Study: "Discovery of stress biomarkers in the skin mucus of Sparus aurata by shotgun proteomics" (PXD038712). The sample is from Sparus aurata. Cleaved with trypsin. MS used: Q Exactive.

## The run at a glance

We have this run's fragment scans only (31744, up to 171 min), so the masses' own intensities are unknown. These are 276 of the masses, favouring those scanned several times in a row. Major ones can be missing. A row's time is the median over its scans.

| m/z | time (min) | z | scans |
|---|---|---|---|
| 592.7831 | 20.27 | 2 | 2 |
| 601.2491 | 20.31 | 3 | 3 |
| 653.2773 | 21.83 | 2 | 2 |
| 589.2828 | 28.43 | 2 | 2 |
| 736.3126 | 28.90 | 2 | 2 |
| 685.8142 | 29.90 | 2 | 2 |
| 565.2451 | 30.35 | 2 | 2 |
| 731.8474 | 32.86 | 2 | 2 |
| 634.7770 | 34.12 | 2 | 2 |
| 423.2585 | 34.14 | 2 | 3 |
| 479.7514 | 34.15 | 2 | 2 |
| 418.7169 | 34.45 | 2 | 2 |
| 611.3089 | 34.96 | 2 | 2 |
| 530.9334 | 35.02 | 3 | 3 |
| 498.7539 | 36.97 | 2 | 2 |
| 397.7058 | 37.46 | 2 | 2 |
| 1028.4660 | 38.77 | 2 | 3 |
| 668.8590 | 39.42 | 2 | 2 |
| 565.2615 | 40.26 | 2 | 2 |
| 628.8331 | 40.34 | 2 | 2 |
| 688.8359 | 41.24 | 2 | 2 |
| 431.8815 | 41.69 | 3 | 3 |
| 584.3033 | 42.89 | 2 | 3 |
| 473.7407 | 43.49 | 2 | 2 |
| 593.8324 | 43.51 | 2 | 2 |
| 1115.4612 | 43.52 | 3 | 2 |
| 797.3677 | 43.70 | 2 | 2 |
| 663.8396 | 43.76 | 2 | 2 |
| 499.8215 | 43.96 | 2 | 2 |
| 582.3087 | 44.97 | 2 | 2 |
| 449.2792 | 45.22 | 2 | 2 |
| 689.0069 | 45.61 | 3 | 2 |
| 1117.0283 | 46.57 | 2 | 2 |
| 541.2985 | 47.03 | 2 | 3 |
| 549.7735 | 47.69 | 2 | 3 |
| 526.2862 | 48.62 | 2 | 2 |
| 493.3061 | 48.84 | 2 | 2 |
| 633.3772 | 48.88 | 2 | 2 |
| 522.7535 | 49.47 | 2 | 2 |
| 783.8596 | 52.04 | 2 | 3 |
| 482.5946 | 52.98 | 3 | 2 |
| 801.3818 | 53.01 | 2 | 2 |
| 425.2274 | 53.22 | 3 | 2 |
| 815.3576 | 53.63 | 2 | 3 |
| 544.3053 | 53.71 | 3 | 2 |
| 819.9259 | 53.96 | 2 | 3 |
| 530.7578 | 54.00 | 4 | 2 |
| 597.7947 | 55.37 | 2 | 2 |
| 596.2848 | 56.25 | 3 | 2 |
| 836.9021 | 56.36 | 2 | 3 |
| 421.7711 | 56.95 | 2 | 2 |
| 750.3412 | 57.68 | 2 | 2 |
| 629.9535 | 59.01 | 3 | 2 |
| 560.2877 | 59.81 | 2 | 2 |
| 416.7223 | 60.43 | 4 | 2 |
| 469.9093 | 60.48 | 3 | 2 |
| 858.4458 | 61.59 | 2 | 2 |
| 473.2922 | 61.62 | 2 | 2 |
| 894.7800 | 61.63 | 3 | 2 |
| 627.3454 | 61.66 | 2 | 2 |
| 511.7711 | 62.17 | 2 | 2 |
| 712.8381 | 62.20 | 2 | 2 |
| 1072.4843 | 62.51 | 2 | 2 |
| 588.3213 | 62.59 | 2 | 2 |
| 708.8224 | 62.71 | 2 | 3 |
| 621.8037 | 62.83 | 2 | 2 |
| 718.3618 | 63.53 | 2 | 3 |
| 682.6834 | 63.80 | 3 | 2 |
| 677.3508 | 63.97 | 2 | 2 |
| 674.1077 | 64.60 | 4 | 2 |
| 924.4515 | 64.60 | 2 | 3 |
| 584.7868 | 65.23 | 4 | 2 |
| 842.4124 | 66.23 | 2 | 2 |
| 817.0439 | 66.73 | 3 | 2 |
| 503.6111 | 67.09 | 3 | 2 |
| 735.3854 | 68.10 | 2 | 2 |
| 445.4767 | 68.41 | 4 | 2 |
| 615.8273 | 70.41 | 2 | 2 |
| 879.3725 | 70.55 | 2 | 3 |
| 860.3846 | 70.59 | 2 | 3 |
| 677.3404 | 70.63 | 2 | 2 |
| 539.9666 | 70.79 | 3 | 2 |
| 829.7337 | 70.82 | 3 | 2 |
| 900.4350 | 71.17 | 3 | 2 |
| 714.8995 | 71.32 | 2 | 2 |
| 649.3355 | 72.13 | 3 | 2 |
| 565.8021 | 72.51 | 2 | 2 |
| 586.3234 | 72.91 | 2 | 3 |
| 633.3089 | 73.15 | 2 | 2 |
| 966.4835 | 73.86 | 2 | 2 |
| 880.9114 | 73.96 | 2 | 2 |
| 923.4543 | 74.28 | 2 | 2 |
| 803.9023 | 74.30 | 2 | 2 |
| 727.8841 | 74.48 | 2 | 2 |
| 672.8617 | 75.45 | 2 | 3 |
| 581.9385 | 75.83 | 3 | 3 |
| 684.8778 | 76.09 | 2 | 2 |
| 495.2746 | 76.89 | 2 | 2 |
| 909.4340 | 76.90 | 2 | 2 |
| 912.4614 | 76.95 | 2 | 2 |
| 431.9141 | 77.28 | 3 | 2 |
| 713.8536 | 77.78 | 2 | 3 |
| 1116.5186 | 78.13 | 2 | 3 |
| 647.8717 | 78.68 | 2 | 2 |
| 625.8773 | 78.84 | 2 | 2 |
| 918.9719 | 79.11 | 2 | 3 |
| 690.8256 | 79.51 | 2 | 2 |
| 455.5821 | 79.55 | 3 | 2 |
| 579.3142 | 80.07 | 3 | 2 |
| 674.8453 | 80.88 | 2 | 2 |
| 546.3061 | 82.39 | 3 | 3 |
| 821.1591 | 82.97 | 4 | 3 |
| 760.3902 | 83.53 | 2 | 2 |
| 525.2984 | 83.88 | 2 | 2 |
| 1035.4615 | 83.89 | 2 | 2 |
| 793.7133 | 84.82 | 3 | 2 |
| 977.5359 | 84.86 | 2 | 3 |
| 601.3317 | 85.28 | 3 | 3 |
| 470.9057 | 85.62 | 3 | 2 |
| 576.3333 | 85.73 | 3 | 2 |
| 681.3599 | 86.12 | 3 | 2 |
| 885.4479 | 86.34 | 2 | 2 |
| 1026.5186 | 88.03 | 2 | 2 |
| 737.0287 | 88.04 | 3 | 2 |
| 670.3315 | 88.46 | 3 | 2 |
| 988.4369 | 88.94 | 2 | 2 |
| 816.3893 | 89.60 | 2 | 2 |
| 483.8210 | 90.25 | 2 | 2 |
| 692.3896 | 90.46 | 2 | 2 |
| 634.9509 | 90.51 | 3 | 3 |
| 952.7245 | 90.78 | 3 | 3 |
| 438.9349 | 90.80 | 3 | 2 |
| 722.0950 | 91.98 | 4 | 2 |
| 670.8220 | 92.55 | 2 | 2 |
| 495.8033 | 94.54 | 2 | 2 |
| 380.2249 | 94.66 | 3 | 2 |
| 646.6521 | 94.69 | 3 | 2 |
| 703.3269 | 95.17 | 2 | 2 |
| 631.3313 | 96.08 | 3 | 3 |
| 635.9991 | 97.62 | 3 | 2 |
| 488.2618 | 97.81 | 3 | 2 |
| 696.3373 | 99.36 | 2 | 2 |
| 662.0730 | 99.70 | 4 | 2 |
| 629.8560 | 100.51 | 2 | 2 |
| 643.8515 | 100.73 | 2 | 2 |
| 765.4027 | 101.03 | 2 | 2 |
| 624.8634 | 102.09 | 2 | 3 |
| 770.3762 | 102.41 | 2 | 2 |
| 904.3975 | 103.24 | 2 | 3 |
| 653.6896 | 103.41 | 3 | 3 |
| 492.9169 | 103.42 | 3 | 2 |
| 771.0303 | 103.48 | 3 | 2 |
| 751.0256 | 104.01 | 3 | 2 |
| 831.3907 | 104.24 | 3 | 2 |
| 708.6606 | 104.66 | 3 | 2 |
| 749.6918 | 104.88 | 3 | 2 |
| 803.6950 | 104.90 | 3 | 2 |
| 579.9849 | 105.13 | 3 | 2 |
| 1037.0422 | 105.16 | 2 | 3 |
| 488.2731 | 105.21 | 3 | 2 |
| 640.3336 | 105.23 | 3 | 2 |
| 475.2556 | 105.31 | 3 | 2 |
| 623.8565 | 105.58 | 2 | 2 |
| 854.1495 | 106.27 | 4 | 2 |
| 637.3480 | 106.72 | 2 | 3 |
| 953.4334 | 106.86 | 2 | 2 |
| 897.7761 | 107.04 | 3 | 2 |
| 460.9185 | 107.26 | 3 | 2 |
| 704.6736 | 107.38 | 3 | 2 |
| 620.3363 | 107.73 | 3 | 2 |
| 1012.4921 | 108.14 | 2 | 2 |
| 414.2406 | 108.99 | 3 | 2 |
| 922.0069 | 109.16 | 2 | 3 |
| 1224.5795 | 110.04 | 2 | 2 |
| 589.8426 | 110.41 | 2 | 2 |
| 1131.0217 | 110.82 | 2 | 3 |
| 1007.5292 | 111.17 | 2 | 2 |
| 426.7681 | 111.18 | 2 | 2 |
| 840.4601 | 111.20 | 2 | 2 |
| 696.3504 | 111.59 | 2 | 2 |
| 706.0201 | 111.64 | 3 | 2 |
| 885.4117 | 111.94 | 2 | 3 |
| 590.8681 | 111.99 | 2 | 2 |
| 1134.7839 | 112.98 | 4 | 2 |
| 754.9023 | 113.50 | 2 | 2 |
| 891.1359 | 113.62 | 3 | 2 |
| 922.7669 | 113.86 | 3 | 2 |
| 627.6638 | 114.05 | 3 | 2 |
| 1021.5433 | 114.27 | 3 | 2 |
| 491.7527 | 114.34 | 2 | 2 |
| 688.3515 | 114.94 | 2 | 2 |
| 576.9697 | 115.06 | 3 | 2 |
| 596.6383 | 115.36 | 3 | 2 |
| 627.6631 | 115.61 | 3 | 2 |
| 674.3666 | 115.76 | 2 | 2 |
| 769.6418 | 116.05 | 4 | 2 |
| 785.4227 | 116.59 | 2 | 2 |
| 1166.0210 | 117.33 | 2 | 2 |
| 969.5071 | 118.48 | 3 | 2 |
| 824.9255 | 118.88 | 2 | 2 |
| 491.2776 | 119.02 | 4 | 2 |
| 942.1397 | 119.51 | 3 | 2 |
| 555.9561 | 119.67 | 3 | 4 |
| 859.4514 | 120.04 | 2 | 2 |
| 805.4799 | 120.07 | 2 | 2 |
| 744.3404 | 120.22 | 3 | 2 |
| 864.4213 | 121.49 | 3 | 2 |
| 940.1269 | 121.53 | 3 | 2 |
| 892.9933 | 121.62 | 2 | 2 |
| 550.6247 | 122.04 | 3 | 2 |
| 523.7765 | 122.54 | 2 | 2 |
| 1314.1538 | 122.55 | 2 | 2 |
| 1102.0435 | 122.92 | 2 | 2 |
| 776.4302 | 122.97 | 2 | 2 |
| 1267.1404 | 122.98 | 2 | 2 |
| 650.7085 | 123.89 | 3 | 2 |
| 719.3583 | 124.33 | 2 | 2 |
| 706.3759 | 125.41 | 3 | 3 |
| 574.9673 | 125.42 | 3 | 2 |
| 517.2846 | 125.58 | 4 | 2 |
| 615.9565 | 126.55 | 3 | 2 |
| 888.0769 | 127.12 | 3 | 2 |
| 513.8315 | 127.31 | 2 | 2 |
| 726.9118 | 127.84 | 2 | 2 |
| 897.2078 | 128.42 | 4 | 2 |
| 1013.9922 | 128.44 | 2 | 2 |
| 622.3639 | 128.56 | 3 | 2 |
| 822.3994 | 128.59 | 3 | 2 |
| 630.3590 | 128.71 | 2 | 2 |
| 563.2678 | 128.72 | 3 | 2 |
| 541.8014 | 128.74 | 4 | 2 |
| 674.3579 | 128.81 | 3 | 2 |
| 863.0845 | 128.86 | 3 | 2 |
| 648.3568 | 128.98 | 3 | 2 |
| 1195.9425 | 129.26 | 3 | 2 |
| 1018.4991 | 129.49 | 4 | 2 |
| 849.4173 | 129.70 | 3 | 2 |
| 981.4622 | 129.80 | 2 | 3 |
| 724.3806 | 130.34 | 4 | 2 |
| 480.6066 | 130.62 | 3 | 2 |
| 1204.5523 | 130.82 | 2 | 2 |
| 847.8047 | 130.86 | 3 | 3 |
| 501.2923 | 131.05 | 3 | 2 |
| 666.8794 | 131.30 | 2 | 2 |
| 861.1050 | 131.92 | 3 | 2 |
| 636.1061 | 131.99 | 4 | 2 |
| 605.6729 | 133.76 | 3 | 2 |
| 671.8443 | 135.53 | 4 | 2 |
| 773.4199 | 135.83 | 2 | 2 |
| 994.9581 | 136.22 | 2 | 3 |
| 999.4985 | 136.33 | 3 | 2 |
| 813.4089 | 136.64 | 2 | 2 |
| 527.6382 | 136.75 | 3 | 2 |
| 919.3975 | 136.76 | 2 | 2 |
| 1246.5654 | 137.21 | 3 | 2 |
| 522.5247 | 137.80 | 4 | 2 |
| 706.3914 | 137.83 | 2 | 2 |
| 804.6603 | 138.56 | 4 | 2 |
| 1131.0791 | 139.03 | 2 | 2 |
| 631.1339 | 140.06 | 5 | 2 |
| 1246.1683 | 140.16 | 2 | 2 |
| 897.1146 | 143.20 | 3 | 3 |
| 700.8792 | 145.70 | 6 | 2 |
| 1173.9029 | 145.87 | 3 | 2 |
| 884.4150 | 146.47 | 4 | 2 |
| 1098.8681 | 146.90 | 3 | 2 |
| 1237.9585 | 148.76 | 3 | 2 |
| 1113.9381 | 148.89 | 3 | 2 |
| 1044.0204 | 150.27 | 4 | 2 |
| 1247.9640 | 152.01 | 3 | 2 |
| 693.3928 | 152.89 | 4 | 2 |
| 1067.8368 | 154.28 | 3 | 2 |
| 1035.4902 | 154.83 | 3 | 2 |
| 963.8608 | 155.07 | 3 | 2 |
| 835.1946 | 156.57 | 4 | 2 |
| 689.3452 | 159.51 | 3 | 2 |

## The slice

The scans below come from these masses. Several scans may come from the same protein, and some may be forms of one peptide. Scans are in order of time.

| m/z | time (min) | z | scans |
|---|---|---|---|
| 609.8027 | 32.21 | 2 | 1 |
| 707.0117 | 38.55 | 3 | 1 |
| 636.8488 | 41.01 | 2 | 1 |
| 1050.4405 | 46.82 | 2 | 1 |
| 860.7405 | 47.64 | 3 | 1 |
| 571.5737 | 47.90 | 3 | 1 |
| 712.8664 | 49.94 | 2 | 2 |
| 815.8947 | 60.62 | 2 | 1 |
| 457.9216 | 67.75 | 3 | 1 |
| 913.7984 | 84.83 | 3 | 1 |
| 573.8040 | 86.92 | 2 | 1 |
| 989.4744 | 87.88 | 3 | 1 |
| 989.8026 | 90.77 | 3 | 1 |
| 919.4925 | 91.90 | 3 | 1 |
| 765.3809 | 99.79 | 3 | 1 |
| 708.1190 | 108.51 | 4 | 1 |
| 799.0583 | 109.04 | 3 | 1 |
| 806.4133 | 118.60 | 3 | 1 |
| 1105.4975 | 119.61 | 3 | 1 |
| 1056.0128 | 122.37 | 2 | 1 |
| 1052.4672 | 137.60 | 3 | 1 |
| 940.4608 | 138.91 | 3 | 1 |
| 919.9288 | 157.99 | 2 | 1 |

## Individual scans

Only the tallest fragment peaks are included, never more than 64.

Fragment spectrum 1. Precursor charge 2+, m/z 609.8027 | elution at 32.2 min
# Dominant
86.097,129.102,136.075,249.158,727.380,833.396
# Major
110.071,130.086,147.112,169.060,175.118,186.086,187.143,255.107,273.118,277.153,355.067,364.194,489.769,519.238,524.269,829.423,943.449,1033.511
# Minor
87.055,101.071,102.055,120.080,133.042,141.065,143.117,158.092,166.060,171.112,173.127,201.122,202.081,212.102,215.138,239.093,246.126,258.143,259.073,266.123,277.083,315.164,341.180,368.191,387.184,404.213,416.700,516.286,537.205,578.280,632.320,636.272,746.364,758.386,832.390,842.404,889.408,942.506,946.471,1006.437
Best match: ANSLSNLDQEK
Estimated probability: 99%
Protein: Zona occludens protein 1 (TJP1, A0A671VA51)
Annotation:
86.10	immonium L/I
87.06	immonium N
101.07	immonium Q
102.06	immonium E
129.10	y1-H2O
130.09	y1-NH3
147.11	y1
158.09	a2
169.06	b2-NH3
186.09	b2
255.11	b3-H2O
258.14	y2-H2O
273.12	b3
315.16	internal-NSL
368.19	b4-H2O
387.18	y3-NH3
404.21	y3
519.24	y4
632.32	y5
746.36	y6
833.40	y7
943.45	b9
946.47	y8
1033.51	y9

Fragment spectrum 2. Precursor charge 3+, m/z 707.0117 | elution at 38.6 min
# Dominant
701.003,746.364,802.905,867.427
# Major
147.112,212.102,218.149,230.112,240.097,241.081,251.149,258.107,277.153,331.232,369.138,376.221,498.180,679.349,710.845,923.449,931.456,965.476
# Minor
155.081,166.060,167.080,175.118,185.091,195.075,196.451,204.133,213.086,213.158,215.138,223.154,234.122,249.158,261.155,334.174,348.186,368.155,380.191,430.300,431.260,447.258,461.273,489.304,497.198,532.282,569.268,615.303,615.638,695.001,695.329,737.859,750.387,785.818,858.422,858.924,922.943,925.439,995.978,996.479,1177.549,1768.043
Best match: QEQEIASRPDNTAFTQQR
Estimated probability: 99%
Protein: Cell cycle control protein (TMEM30B, A0A671V5F8)
Annotation:
175.12	y1
185.09	internal-PD-CO
213.09	internal-PD
230.11	a2
240.10	b2-H2O
241.08	b2-NH3
258.11	b2
368.16	b3-H2O
369.14	b3-NH3
497.20	b4-H2O
498.18	b4-NH3
532.28	y4
679.35	y5
701.00	precursor-H2O(3+)
710.85	y12(2+)
746.36	y13(2+)
750.39	y6
802.91	y14(2+)
858.42	y15-H2O(2+)
858.92	y15-H2O(2+)+i
867.43	y15(2+)
922.94	y16-NH3(2+)
923.45	y16-NH3(2+)+i
925.44	b8-NH3
931.46	y16(2+)
965.48	y8
995.98	y17(2+)
996.48	y17(2+)+i
1177.55	y10

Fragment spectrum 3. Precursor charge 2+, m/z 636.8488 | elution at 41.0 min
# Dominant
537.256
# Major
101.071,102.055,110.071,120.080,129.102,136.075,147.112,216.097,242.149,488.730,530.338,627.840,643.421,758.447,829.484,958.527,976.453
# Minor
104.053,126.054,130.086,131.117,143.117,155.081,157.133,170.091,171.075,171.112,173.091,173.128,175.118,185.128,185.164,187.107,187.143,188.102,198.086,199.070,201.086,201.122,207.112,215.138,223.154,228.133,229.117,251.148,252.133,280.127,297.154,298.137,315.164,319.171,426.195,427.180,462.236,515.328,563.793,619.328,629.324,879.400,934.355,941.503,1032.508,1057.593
Best match: QSVEADIGGLRK
Estimated probability: 99%
Protein: Keratin 18b (LOC115584132, A0A671XAV3) (or a close relative)
Annotation:
101.07	a1
102.06	immonium E
129.10	y1-H2O
130.09	y1-NH3
147.11	y1
188.10	a2
198.09	b2-H2O
199.07	b2-NH3
216.10	b2
228.13	internal-IGG
297.15	b3-H2O
298.14	b3-NH3
315.16	b3
426.20	b4-H2O
427.18	b4-NH3
530.34	y5
563.79	b11(2+)
627.84	precursor-H2O(2+)
643.42	y6
758.45	y7
829.48	y8
941.50	y9-NH3
958.53	y9
1057.59	y10

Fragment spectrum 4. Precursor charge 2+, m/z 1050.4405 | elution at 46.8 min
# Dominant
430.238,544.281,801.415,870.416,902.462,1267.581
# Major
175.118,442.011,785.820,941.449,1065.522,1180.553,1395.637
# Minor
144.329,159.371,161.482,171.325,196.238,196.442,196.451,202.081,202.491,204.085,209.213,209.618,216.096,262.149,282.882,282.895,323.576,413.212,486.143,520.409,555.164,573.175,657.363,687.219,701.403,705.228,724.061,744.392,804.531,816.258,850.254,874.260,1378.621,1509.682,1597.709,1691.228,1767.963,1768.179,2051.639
Best match: GSEDDSNQSDYTGSINPASR
Estimated probability: 99%
Protein: Double PHD fingers 2 (dpf2, A0A671YJH9)
Annotation:
175.12	y1
202.08	internal-SN
216.10	internal-QS
262.15	y2
413.21	y4-NH3
430.24	y4
486.14	b5-H2O
544.28	y5
573.18	b6-H2O
657.36	y6
687.22	b7-H2O
705.23	b7
744.39	y7
801.42	y8
816.26	b8-NH3
902.46	y9
1065.52	y10
1180.55	y11
1267.58	y12
1378.62	y13-NH3
1395.64	y13
1509.68	y14

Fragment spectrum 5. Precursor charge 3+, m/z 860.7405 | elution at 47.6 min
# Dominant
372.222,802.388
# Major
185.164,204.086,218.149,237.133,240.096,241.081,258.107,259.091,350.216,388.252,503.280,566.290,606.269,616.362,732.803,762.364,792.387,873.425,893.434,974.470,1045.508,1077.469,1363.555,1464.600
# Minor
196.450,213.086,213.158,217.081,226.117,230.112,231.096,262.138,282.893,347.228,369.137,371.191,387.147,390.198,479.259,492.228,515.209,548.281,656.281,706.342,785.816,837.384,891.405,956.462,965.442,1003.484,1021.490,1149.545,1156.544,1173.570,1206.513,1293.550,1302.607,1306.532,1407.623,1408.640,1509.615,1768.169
Best match: VHIESPETQQEEQATAPVNTEDK
Estimated probability: 99%
Protein: Phosphatase and actin regulator (phactr2, A0A671YRH6)
Annotation:
213.09	internal-ET-H2O
217.08	internal-ES
230.11	internal-TQ
231.10	internal-ET
237.13	b2
240.10	internal-QE-H2O
241.08	internal-EE-H2O
258.11	internal-QE
259.09	internal-EE
262.14	y2
350.22	b3
369.14	internal-QEE-H2O
387.15	internal-QEE
479.26	b4
492.23	y4
515.21	internal-QQEE
548.28	b5-H2O
566.29	b5
606.27	y5
656.28	internal-PVNTED
792.39	b7
802.39	y7
873.43	y8
893.43	b8
956.46	y9-H2O
974.47	y9
1003.48	b9-H2O
1021.49	b9
1045.51	y10
1149.55	b10
1156.54	y11-NH3
1173.57	y11
1302.61	y12
1407.62	b12

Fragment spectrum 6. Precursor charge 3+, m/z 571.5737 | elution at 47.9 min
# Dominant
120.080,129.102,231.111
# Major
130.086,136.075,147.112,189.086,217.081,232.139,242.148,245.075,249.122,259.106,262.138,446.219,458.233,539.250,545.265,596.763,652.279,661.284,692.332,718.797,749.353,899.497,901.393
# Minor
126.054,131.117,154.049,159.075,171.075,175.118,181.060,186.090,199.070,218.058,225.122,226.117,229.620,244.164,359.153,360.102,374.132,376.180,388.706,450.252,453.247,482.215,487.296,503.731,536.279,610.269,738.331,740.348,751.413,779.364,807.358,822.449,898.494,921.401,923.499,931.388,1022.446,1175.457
Best match: EFDEDADDRMINDK
Estimated probability: 99%
Protein: Septin 9b (SEPTIN9, A0A671V9H4)
Annotation:
120.08	immonium F
129.10	y1-H2O
130.09	y1-NH3
147.11	y1
249.12	a2
259.11	b2-H2O
262.14	y2
359.15	y3-NH3
360.10	internal-DED
374.13	b3-H2O
376.18	y3
388.71	y6(2+)
446.22	y7(2+)
503.73	y8(2+)
539.25	y9(2+)
596.76	y10(2+)
652.28	y11-H2O(2+)
661.28	y11(2+)
718.80	y12(2+)
Probably mixed in: SEYDRGVNTFSPEGR, charge 3, m/z 571.93; its peaks: y1 175.12, b2 217.08, y2 232.14, y4 458.23, y5 545.27, y6 692.33, b7 807.36, b8 921.40, b9 1022.45

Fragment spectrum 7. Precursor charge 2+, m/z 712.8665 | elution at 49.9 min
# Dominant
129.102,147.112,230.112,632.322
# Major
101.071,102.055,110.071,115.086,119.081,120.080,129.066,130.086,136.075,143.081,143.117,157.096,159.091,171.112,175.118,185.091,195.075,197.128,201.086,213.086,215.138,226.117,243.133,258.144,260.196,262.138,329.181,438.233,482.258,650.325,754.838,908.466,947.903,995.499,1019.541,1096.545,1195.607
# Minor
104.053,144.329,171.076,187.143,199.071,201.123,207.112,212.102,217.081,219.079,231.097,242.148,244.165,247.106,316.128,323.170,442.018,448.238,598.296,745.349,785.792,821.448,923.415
Best match: TQVTSPDTLYTAK
Estimated probability: 99%
Protein: Afadin (AFDN, A0A671V565)
Annotation:
101.07	immonium Q
129.10	y1-H2O
130.09	y1-NH3
136.08	immonium Y
147.11	y1
201.12	y2-NH3
212.10	b2-H2O
213.09	b2-NH3
230.11	b2
329.18	b3
482.26	y4
908.47	y8
995.50	y9
1096.55	y10
1195.61	y11

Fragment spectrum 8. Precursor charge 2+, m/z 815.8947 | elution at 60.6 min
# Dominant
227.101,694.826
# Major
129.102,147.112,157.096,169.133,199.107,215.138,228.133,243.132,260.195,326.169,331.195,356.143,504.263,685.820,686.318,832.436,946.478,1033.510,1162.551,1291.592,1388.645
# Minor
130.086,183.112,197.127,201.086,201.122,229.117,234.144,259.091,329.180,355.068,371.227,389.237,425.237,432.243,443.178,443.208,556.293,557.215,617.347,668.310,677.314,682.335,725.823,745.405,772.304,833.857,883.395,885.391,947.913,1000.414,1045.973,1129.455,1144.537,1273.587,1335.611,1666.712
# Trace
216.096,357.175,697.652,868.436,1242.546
Best match: LEPEESNSQLDELK
Estimated probability: 99%
Protein: Osteoclast-stimulating factor 1 (CD2AP, A0A671TZT2)
Annotation:
129.10	y1-H2O
130.09	y1-NH3
147.11	y1
199.11	internal-EP-CO
201.12	internal-LD-CO
215.14	a2
216.10	internal-SQ
227.10	internal-EP
229.12	internal-LD
243.13	b2
259.09	internal-EE
260.20	y2
329.18	internal-SQL
356.14	internal-EPE
357.18	internal-QLD
371.23	y3-H2O
389.24	y3
504.26	y4
557.22	internal-PEESN
617.35	y5
685.82	y12-H2O(2+)
686.32	y12-NH3(2+)
694.83	y12(2+)
745.41	y6
832.44	y7
946.48	y8
1033.51	y9
1144.54	y10-H2O
1162.55	y10
1242.55	b11
1273.59	y11-H2O
1291.59	y11
1388.65	y12

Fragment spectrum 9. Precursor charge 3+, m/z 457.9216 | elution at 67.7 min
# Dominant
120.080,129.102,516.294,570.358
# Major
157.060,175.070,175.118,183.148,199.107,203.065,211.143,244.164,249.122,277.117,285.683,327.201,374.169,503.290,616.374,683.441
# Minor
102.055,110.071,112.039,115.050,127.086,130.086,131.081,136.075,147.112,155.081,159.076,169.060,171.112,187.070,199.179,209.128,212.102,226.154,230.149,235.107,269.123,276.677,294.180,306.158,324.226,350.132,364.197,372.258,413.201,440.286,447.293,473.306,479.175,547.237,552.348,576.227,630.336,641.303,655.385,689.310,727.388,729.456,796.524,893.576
Best match: SDFEPLLPTKPK
Estimated probability: 99%
Protein: Osteoclast-stimulating factor 1 (CD2AP, A0A671TZT2)
Annotation:
102.06	immonium E
120.08	immonium F
129.10	y1-H2O
130.09	y1-NH3
147.11	y1
171.11	internal-PT-CO
175.07	a2
183.15	internal-PL-CO
199.11	internal-PT
203.07	b2
211.14	internal-PL
226.15	y2-H2O
230.15	internal-TK
244.16	y2
249.12	internal-FE-CO
276.68	y5-H2O(2+)
277.12	internal-FE
285.68	y5(2+)
324.23	internal-PLL
327.20	internal-PTK
350.13	b3
372.26	y3
374.17	internal-FEP
440.29	internal-LPTK
447.29	y8(2+)
473.31	y4
479.18	b4
552.35	y5-H2O
570.36	y5
576.23	b5
683.44	y6
689.31	b6
796.52	y7
893.58	y8

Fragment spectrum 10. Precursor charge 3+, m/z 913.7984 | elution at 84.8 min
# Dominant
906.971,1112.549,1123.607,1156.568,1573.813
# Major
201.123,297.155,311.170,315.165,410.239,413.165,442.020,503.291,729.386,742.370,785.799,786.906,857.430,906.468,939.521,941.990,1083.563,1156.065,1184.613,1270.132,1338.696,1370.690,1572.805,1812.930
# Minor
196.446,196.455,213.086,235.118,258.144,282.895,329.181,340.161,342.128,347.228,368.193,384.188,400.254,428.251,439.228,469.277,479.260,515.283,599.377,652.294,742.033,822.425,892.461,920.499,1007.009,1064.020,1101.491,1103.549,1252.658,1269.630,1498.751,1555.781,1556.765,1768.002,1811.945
Best match: TVGGLSPDEAPAAPHSQPSPIPEAGSLR isolated at M+1
Estimated probability: 99%
Protein: Zona occludens protein 1 (TJP1, A0A671VA51)
Annotation:
201.12	b2
213.09	internal-PD
235.12	internal-PH
258.14	b3
297.16	b4-H2O
311.17	internal-APAA
315.17	b4
329.18	internal-AGSL
342.13	internal-PDE
400.25	a5
410.24	b5-H2O
413.17	internal-PDEA
428.25	b5
503.29	y5
515.28	b6
729.39	y7
786.91	y15(2+)
822.43	y16(2+)
906.47	y18(2+)
906.97	y18(2+)+i
939.52	y9
941.99	y19(2+)
1064.02	y21(2+)
1103.55	y22-H2O(2+)
1112.55	y22(2+)
1123.61	y11
1156.07	y23(2+)
1156.57	y23(2+)+i
1269.63	y26(2+)
1270.13	y26(2+)+i
1338.70	y13
1555.78	y15-NH3
1572.81	y15
1573.81	y15+i
1811.95	y18

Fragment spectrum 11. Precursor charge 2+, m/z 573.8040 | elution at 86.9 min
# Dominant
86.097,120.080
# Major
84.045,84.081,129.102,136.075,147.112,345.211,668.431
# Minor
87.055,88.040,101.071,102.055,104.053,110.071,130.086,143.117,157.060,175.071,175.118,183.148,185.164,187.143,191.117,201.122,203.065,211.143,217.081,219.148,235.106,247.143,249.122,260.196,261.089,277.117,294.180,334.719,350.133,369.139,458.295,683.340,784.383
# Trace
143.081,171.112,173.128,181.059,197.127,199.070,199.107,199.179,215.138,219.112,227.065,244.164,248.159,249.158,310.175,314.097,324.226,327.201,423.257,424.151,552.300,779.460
Compared with scan 9, this peptide measures about 225.15 Da lighter. Shared peaks include that scan's b2, b3 and y1. Shifted by that mass, divided by the ion's charge: scan 9's y4 to 248.16 (y2 here), y5 to 345.21 (y3 here), y6 to 458.30 (y4 here), y8 to 668.43 (y6 here), y8(2+) to 334.72 (y6(2+) here).
Best match: SDFEPLLPTK
Estimated probability: 99%
Protein: Osteoclast-stimulating factor 1 (CD2AP, A0A671TZT2)
Annotation:
84.05	immonium E-H2O
84.08	immonium K-NH3
86.10	immonium L/I
88.04	immonium D
102.06	immonium E
120.08	immonium F
129.10	y1-H2O
130.09	y1-NH3
147.11	y1
171.11	internal-PT-CO
175.07	a2
183.15	internal-PL-CO
199.11	internal-PT
203.07	b2
211.14	internal-PL
248.16	y2
249.12	internal-FE-CO
277.12	internal-FE
324.23	internal-PLL
327.20	y3-H2O
334.72	y6(2+)
345.21	y3
350.13	b3
458.30	y4
668.43	y6
779.46	y7-H2O
784.38	b7-H2O

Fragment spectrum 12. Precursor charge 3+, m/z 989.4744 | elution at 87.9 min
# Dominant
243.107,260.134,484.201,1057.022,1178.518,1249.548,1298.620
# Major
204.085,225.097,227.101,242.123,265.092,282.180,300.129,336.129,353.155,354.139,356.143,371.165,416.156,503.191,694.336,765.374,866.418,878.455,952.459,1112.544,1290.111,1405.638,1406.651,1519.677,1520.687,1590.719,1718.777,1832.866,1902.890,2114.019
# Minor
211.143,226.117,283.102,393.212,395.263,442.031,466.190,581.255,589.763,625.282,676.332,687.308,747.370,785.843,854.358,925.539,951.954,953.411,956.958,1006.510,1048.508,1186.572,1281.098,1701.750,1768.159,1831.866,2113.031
Best match: ANGQPEEQPIALQANGVAPQHEALSHEM
Estimated probability: 98%
Protein: Septin 9b (SEPTIN9, A0A671V9H4)
Annotation:
211.14	internal-PI
225.10	b3-H2O
226.12	internal-QP
227.10	internal-PE
243.11	b3
282.18	internal-PIA
300.13	internal-NGQ
353.16	b4-H2O
354.14	b4-NH3
356.14	internal-PEE
371.17	b4
395.26	internal-PIAL
416.16	y3
484.20	internal-QPEE
503.19	y4
581.26	y10-NH3(2+)
589.76	y10(2+)
625.28	y11(2+)
676.33	internal-PQHEAL
687.31	y6
694.34	internal-PEEQPI
854.36	b8
951.95	y18(2+)
952.46	y18(2+)+i
953.41	y8
1048.51	y20-NH3(2+)
1057.02	y20(2+)
1112.54	y21-NH3(2+)
1178.52	y10
1249.55	y11
1290.11	y24-NH3(2+)
1298.62	y24(2+)
1405.64	y13
1406.65	y13+i
1519.68	y14
1520.69	y14+i
1590.72	y15
1701.75	y16-NH3
1718.78	y16
1831.87	y17
1832.87	y17+i
1902.89	y18
2113.03	y20
2114.02	y20+i

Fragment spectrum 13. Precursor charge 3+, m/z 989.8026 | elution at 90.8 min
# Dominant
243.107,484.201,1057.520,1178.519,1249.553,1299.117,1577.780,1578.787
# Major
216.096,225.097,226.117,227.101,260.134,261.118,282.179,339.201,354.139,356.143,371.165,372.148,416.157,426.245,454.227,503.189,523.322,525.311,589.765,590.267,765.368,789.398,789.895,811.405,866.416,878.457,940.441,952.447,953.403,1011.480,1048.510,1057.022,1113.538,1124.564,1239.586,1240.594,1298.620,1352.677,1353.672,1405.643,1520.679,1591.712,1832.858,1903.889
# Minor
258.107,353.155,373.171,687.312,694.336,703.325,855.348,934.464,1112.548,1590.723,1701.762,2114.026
Compared with scan 12, this peptide measures about 0.98 Da heavier. The peaks in common include that scan's y3, y4, y6, y8, y10, y10(2+), y11 and y13. Shifted by that mass, divided by the ion's charge: that scan's y14 to 1520.68, y15 to 1591.71, y17 to 1832.86, y18 to 1903.89, y18(2+) to 952.45.
Best match: ANGQPEEQPIALQAN(deam)GVAPQHEALSHEM
Estimated probability: 98%
Protein: Septin 9b (SEPTIN9, A0A671V9H4)
Annotation:
225.10	b3-H2O
226.12	internal-QP
227.10	internal-PE
243.11	b3
258.11	internal-EQ
282.18	internal-PIA
339.20	internal-QPI
353.16	b4-H2O
354.14	b4-NH3
356.14	internal-PEE
371.17	b4
372.15	internal-QAN(deam)G
416.16	y3
484.20	internal-QPEE
503.19	y4
523.32	internal-PIALQ
589.77	y10(2+)
590.27	y10(2+)+i
687.31	y6
694.34	internal-PEEQPI
703.33	y13(2+)
952.45	y18(2+)
953.40	y8
1048.51	y20-H2O(2+)
1057.52	y20(2+)
1112.55	y21-H2O(2+)
1178.52	y10
1249.55	y11
1299.12	y24(2+)
1405.64	y13
1520.68	y14
1591.71	y15
1701.76	y16-H2O
1832.86	y17
1903.89	y18
2114.03	y20

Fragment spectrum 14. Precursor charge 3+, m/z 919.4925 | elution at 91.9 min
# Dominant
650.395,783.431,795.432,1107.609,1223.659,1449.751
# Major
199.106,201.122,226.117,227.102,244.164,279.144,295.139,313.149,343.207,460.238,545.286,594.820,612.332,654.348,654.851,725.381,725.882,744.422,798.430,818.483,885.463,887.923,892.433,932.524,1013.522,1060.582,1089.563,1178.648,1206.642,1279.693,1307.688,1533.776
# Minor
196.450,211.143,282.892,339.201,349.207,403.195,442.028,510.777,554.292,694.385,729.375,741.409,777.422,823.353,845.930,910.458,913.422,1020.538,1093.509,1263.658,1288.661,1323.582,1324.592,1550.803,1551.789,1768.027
Best match: RPTPELTPQSVTPEPLQSGPAISEPK
Estimated probability: 90%
Protein: Zona occludens protein 1 (TJP1, A0A671VA51)
Annotation:
199.11	internal-PT
201.12	internal-VT
211.14	internal-PL
226.12	internal-PQ
227.10	internal-PE
244.16	y2
295.14	internal-PQS-H2O
313.15	internal-PQS
339.20	internal-PLQ
460.24	y4
510.78	b9(2+)
545.29	b10-H2O(2+)
554.29	b10(2+)
594.82	b11-H2O(2+)
612.33	y12(2+)
654.35	b12(2+)
654.85	b12(2+)+i
694.39	b6
725.38	y14(2+)
725.88	y14(2+)+i
741.41	y7
777.42	b7-H2O
795.43	b7
798.43	y8
885.46	y9
1013.52	y10
1020.54	b9
1089.56	b10-H2O
1178.65	a11
1206.64	b11
1223.66	y12
1279.69	a12
1307.69	b12
1449.75	y14
1533.78	b14
1550.80	y15

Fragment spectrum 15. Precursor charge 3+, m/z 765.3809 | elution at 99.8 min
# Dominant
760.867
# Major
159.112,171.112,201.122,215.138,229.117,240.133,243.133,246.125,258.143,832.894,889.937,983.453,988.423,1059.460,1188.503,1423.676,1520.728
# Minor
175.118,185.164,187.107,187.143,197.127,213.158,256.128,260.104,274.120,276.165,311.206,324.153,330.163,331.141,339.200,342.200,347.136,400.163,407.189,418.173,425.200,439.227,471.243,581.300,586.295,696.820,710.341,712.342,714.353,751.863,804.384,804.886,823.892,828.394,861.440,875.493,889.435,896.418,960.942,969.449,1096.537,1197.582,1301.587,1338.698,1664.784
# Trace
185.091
Best match: VASVC(cam)LGSPPETISWEYRDK
Estimated probability: 90%
Protein: Bleomycin hydrolase (BLMH, A0A671WMG5)
Annotation:
159.11	internal-SV-CO
171.11	b2
185.09	internal-SP
187.11	internal-SV
187.14	internal-TI-CO
197.13	internal-TI-H2O
201.12	internal-IS
215.14	internal-TI
240.13	b3-H2O
246.13	internal-C(cam)L-CO
258.14	b3
260.10	internal-VC(cam)
274.12	internal-C(cam)L
324.15	internal-PPE
331.14	internal-C(cam)LG
339.20	b4-H2O
347.14	internal-SVC(cam)
418.17	internal-ASVC(cam)
425.20	internal-PPET
581.30	y4
710.34	y5
712.34	y11(2+)
751.86	y12-H2O(2+)
760.87	y12(2+)
804.38	y13(2+)
804.89	y13(2+)+i
823.89	y14-H2O(2+)
832.89	y14(2+)
889.44	y15(2+)
889.94	y15(2+)+i
896.42	y6
960.94	y16-NH3(2+)
969.45	y16(2+)
983.45	y7
1096.54	y8
1197.58	y9
1423.68	y11
1520.73	y12
1664.78	y14

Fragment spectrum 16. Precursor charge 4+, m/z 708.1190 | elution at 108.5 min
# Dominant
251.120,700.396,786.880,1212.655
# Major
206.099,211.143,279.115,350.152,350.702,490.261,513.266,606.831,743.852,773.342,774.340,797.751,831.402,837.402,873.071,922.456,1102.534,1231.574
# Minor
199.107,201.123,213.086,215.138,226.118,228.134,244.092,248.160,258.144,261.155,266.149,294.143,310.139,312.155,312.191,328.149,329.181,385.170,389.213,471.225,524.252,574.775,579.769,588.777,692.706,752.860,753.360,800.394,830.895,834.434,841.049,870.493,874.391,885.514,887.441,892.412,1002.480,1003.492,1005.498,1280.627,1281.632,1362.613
Best match: (pyro)-QTVQDTVHIFQHSIPTEGKPITNQK
Estimated probability: 90%
Protein: Bleomycin hydrolase (BLMH, A0A671WMG5)
Annotation:
213.09	b2
258.14	y2-NH3
294.14	b3-H2O
310.14	internal-PTE-H2O
312.16	b3
312.19	internal-IPT
328.15	internal-PTE
329.18	internal-TVQ
350.70	y6(2+)
385.17	internal-PTEG
389.21	y3
490.26	y4
513.27	internal-PTEGK
606.83	y11(2+)
700.40	y6
743.85	b13-H2O(2+)
752.86	b13(2+)
753.36	b13(2+)+i
800.39	b14-H2O(2+)
885.51	y8
892.41	b8
1005.50	b9
1212.66	y11
1280.63	b11
1281.63	b11+i

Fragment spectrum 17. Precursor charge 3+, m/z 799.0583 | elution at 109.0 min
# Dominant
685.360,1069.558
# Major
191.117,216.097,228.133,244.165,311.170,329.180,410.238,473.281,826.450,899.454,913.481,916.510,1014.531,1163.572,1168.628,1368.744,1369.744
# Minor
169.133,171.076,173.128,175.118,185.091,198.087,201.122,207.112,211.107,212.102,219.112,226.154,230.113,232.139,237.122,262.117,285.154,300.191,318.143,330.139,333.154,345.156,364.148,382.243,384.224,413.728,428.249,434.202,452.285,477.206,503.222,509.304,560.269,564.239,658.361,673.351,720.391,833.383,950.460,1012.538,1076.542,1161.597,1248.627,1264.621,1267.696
Best match: NSQFSPSSLGAASFTSPANLQQR
Estimated probability: 90%
Protein: Nuclear pore complex protein Nup155 (NUP155, A0A671YH61)
Annotation:
175.12	y1
330.14	b3
413.73	y7(2+)
477.21	b4
564.24	b5
658.36	y5
826.45	y7
913.48	y8
1014.53	y9
1161.60	y10
1248.63	y11
Probably mixed in: VQTVVGLVDPDQLGR, charge 2, m/z 798.44; its peaks: b2 228.13, y2 232.14, b3 329.18, b4 428.25, y4 473.28, y6 685.36, y8 899.45, y9 1012.54, y10 1069.56, y11 1168.63, y12 1267.70, y13 1368.74

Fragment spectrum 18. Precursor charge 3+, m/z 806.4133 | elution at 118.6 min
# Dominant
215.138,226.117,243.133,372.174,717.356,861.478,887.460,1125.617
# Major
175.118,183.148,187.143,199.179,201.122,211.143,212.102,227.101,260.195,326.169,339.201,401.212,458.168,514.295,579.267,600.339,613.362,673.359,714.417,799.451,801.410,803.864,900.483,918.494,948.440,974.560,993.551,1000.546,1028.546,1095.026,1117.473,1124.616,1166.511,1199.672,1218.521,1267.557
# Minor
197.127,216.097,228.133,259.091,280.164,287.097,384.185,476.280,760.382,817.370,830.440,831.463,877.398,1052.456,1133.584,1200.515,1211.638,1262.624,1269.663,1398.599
Best match: KIEEAMDGNETPQLFTVLPER
Estimated probability: 90%
Protein: Splicing factor 3b, subunit 2 (SF3B2, A0A671VAC5)
Annotation:
175.12	y1
287.10	internal-DGN
339.20	internal-PQL
372.17	internal-IEE
384.19	y3-NH3
401.21	y3
514.30	y4
600.34	y10(2+)
613.36	y5
714.42	y6
817.37	b7
861.48	y7
974.56	y8
1117.47	b10
1199.67	y10
1200.52	b11-H2O
1218.52	b11

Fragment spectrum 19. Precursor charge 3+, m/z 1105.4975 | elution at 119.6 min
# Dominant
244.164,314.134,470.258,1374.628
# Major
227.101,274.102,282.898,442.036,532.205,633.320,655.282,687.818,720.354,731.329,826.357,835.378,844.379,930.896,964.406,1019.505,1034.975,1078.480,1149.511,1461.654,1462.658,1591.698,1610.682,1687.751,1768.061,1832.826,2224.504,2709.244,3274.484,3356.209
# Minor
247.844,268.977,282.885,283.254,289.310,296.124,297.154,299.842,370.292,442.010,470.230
Best match: SEGFELYNNSVQNGSPESPQAGWDSYPEPK isolated at M+1
Estimated probability: 70%
Lower-ranked matches: SEGFELYNNSVQN(deam)GSPESPQAGWDSYPEPK (prob. 15%)
Deamidation and a 13C precursor both add about 1 Da.
Protein: Afadin (AFDN, A0A671V565)
Annotation, assuming the first:
227.10	internal-PE
244.16	y2
274.10	b3
296.12	internal-SPE-H2O
297.15	internal-PQA
314.13	internal-SPE
470.26	y4
532.21	b5-H2O
633.32	y5
655.28	internal-PQAGWD
687.82	y12(2+)
720.35	y6
731.33	y13(2+)
826.36	b7
835.38	y7
844.38	y15(2+)
1078.48	y9
1149.51	y10
1374.63	y12
1461.65	y13
1462.66	y13+i
1687.75	y15

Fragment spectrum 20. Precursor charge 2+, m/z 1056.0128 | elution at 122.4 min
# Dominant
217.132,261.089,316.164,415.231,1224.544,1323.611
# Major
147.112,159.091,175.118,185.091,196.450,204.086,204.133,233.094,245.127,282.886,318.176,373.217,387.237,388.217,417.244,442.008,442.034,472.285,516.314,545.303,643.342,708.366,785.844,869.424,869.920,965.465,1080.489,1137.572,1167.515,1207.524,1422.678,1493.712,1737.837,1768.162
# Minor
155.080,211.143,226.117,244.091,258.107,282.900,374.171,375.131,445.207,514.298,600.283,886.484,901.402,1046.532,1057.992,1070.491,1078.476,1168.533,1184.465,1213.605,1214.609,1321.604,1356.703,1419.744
Best match: EMIPFAVVGSDQEYQVNGK
Estimated probability: 99%
Protein: Septin 9b (SEPTIN9, A0A671V9H4)
Annotation:
147.11	y1
204.13	y2
211.14	internal-IP
217.13	internal-PF-CO
233.09	a2
244.09	internal-DQ
245.13	internal-PF
258.11	internal-QE
261.09	b2
316.16	internal-PFA
318.18	y3
374.17	b3
415.23	internal-PFAV
417.24	y4
514.30	internal-PFAVV
545.30	y5
600.28	b5-H2O
708.37	y6
869.42	y16(2+)
869.92	y16(2+)+i
965.47	y8
1080.49	y9
1167.52	y10
1207.52	y11-NH3
1224.54	y11
1323.61	y12
1422.68	y13
1493.71	y14
1737.84	y16

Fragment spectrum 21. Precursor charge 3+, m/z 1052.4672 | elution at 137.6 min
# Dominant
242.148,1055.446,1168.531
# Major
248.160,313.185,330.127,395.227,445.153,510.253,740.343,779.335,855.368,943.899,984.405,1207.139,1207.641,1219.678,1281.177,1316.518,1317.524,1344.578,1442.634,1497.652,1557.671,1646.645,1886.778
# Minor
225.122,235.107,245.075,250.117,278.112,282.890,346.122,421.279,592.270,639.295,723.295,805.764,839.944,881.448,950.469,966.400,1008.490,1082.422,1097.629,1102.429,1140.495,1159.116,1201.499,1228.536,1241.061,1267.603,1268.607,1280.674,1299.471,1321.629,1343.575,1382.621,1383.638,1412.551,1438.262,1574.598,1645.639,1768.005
Best match: none found

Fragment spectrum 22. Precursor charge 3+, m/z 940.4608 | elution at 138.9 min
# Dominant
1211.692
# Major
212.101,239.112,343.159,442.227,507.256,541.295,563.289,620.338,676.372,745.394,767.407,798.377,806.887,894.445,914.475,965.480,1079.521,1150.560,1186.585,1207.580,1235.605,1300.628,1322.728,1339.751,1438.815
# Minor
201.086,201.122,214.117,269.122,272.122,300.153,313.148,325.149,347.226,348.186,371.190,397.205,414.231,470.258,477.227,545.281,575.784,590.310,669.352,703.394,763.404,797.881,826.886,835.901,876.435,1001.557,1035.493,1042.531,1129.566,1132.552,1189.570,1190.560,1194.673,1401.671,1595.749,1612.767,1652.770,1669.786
Best match: HTGPGILSMANAGPNTNGSQFFLC(cam)TVK
Estimated probability: 99%
Protein: Peptidyl-prolyl cis-trans isomerase (LOC115592636, A0A671YKH6)
Annotation:
201.12	internal-LS
212.10	internal-PN
239.11	b2
269.12	internal-GPN
313.15	internal-PNT
347.23	y3
507.26	y4
545.28	b6-H2O
563.29	b6
575.78	b12(2+)
620.34	y5
676.37	b7
745.39	b8-H2O
763.40	b8
767.41	y6
797.88	y14-H2O(2+)
798.38	y14-NH3(2+)
806.89	y14(2+)
826.89	y15-NH3(2+)
876.44	b9-H2O
894.45	b9
914.48	y7
965.48	b10
1042.53	y8
1079.52	b11
1129.57	y9
1132.55	b12-H2O
1150.56	b12
1186.59	y10
1189.57	b13-H2O
1190.56	b13-NH3
1207.58	b13
1300.63	y11
1401.67	y12
1595.75	y14-NH3
1612.77	y14
1652.77	y15-NH3
1669.79	y15

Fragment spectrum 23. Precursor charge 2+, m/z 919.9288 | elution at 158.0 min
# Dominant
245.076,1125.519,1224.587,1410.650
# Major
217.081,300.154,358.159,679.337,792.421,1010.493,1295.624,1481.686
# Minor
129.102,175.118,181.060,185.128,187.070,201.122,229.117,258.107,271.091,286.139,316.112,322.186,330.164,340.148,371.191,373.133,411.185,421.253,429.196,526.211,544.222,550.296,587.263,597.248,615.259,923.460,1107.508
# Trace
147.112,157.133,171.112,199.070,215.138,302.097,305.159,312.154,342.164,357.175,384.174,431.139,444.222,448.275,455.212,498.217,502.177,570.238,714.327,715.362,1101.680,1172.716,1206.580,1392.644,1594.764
Best match: DELADAVDSMIEEVFR
Estimated probability: 99%
Protein: Bleomycin hydrolase (BLMH, A0A671WMG5)
Annotation:
157.13	internal-LA-CO
171.11	internal-AV
175.12	y1
185.13	internal-LA
187.07	internal-AD
217.08	a2
245.08	b2
258.11	internal-ADA
286.14	internal-DAV
305.16	y2-NH3
322.19	y2
330.16	a3
340.15	b3-H2O
357.18	internal-ADAV
358.16	b3
371.19	internal-LADA
411.19	b4-H2O
421.25	y3
429.20	b4
526.21	b5-H2O
544.22	b5
550.30	y4
587.26	a6
597.25	b6-H2O
615.26	b6
679.34	y5
714.33	b7
792.42	y6
923.46	y7
1010.49	y8
1107.51	y9-H2O
1125.52	y9
1206.58	y10-H2O
1224.59	y10
1295.62	y11
1392.64	y12-H2O
1410.65	y12
1481.69	y13
1594.76	y14
Probably mixed in: DIATSNLPAFQLSDIATNLLIVTLSK, charge 3, m/z 920.18; its peaks: y1 147.11, b2 229.12, b3 300.15, y4 448.28, b7 715.36, y10 1101.68, y11 1172.72

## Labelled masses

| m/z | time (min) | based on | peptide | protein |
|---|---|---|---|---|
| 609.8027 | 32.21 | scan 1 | ANSLSNLDQEK | TJP1 |
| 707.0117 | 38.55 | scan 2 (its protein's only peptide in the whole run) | QEQEIASRPDNTAFTQQR | TMEM30B (rests on one peptide) |
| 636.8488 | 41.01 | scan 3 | QSVEADIGGLRK | Keratin 18b (A0A671XAV3) (or a close relative) |
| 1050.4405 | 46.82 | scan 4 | GSEDDSNQSDYTGSINPASR | dpf2 |
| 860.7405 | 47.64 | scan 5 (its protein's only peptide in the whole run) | VHIESPETQQEEQATAPVNTEDK | phactr2 (rests on one peptide) |
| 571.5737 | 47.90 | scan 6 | EFDEDADDRMINDK | SEPTIN9 |
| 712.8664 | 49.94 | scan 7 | TQVTSPDTLYTAK | AFDN |
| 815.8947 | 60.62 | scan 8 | LEPEESNSQLDELK | CD2AP |
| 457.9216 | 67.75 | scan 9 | SDFEPLLPTKPK | CD2AP |
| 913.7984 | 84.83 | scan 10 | TVGGLSPDEAPAAPHSQPSPIPEAGSLR isolated at M+1 | TJP1 |
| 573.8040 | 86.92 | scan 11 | SDFEPLLPTK | CD2AP |
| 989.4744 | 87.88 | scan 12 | ANGQPEEQPIALQANGVAPQHEALSHEM | SEPTIN9 |
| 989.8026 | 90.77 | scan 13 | ANGQPEEQPIALQAN(deam)GVAPQHEALSHEM | SEPTIN9 |
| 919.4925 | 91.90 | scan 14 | RPTPELTPQSVTPEPLQSGPAISEPK | TJP1 |
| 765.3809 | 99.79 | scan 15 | VASVC(cam)LGSPPETISWEYRDK | BLMH |
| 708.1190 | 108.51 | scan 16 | (pyro)-QTVQDTVHIFQHSIPTEGKPITNQK | BLMH |
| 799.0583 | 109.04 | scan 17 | NSQFSPSSLGAASFTSPANLQQR | NUP155 |
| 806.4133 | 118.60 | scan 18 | KIEEAMDGNETPQLFTVLPER | SF3B2 |
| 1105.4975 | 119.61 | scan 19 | SEGFELYNNSVQNGSPESPQAGWDSYPEPK isolated at M+1 (uncertain) | AFDN |
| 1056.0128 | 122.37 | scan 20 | EMIPFAVVGSDQEYQVNGK | SEPTIN9 |
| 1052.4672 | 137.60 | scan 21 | unlabelled | - |
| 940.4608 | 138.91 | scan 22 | HTGPGILSMANAGPNTNGSQFFLC(cam)TVK | Peptidyl-prolyl cis-trans isomerase (A0A671YKH6) |
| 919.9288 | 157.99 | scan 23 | DELADAVDSMIEEVFR | BLMH |

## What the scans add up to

- Scans 1, 10 and 14: 3 peptides of Zona occludens protein 1 (TJP1, A0A671VA51). These scans cover residues 1069-1122 and 1410-1420 of its 1795 residues.
- Scans 6, 12, 13 and 20: 3 peptides of Septin 9b (SEPTIN9, A0A671V9H4). These scans cover residues 479-492, 495-513 and 588-615 of its 615 residues.
- Scans 7 and 19: 2 peptides of Afadin (AFDN, A0A671V565). These scans cover residues 1091-1120 and 1708-1720 of its 1895 residues.
- Scans 8, 9 and 11: 3 peptides of Osteoclast-stimulating factor 1 (CD2AP, A0A671TZT2). These scans cover residues 450-461 and 585-598 of its 650 residues.
- Scans 15, 16 and 23: 3 peptides of Bleomycin hydrolase (BLMH, A0A671WMG5). These scans cover residues 43-67 and 202-237 of its 452 residues.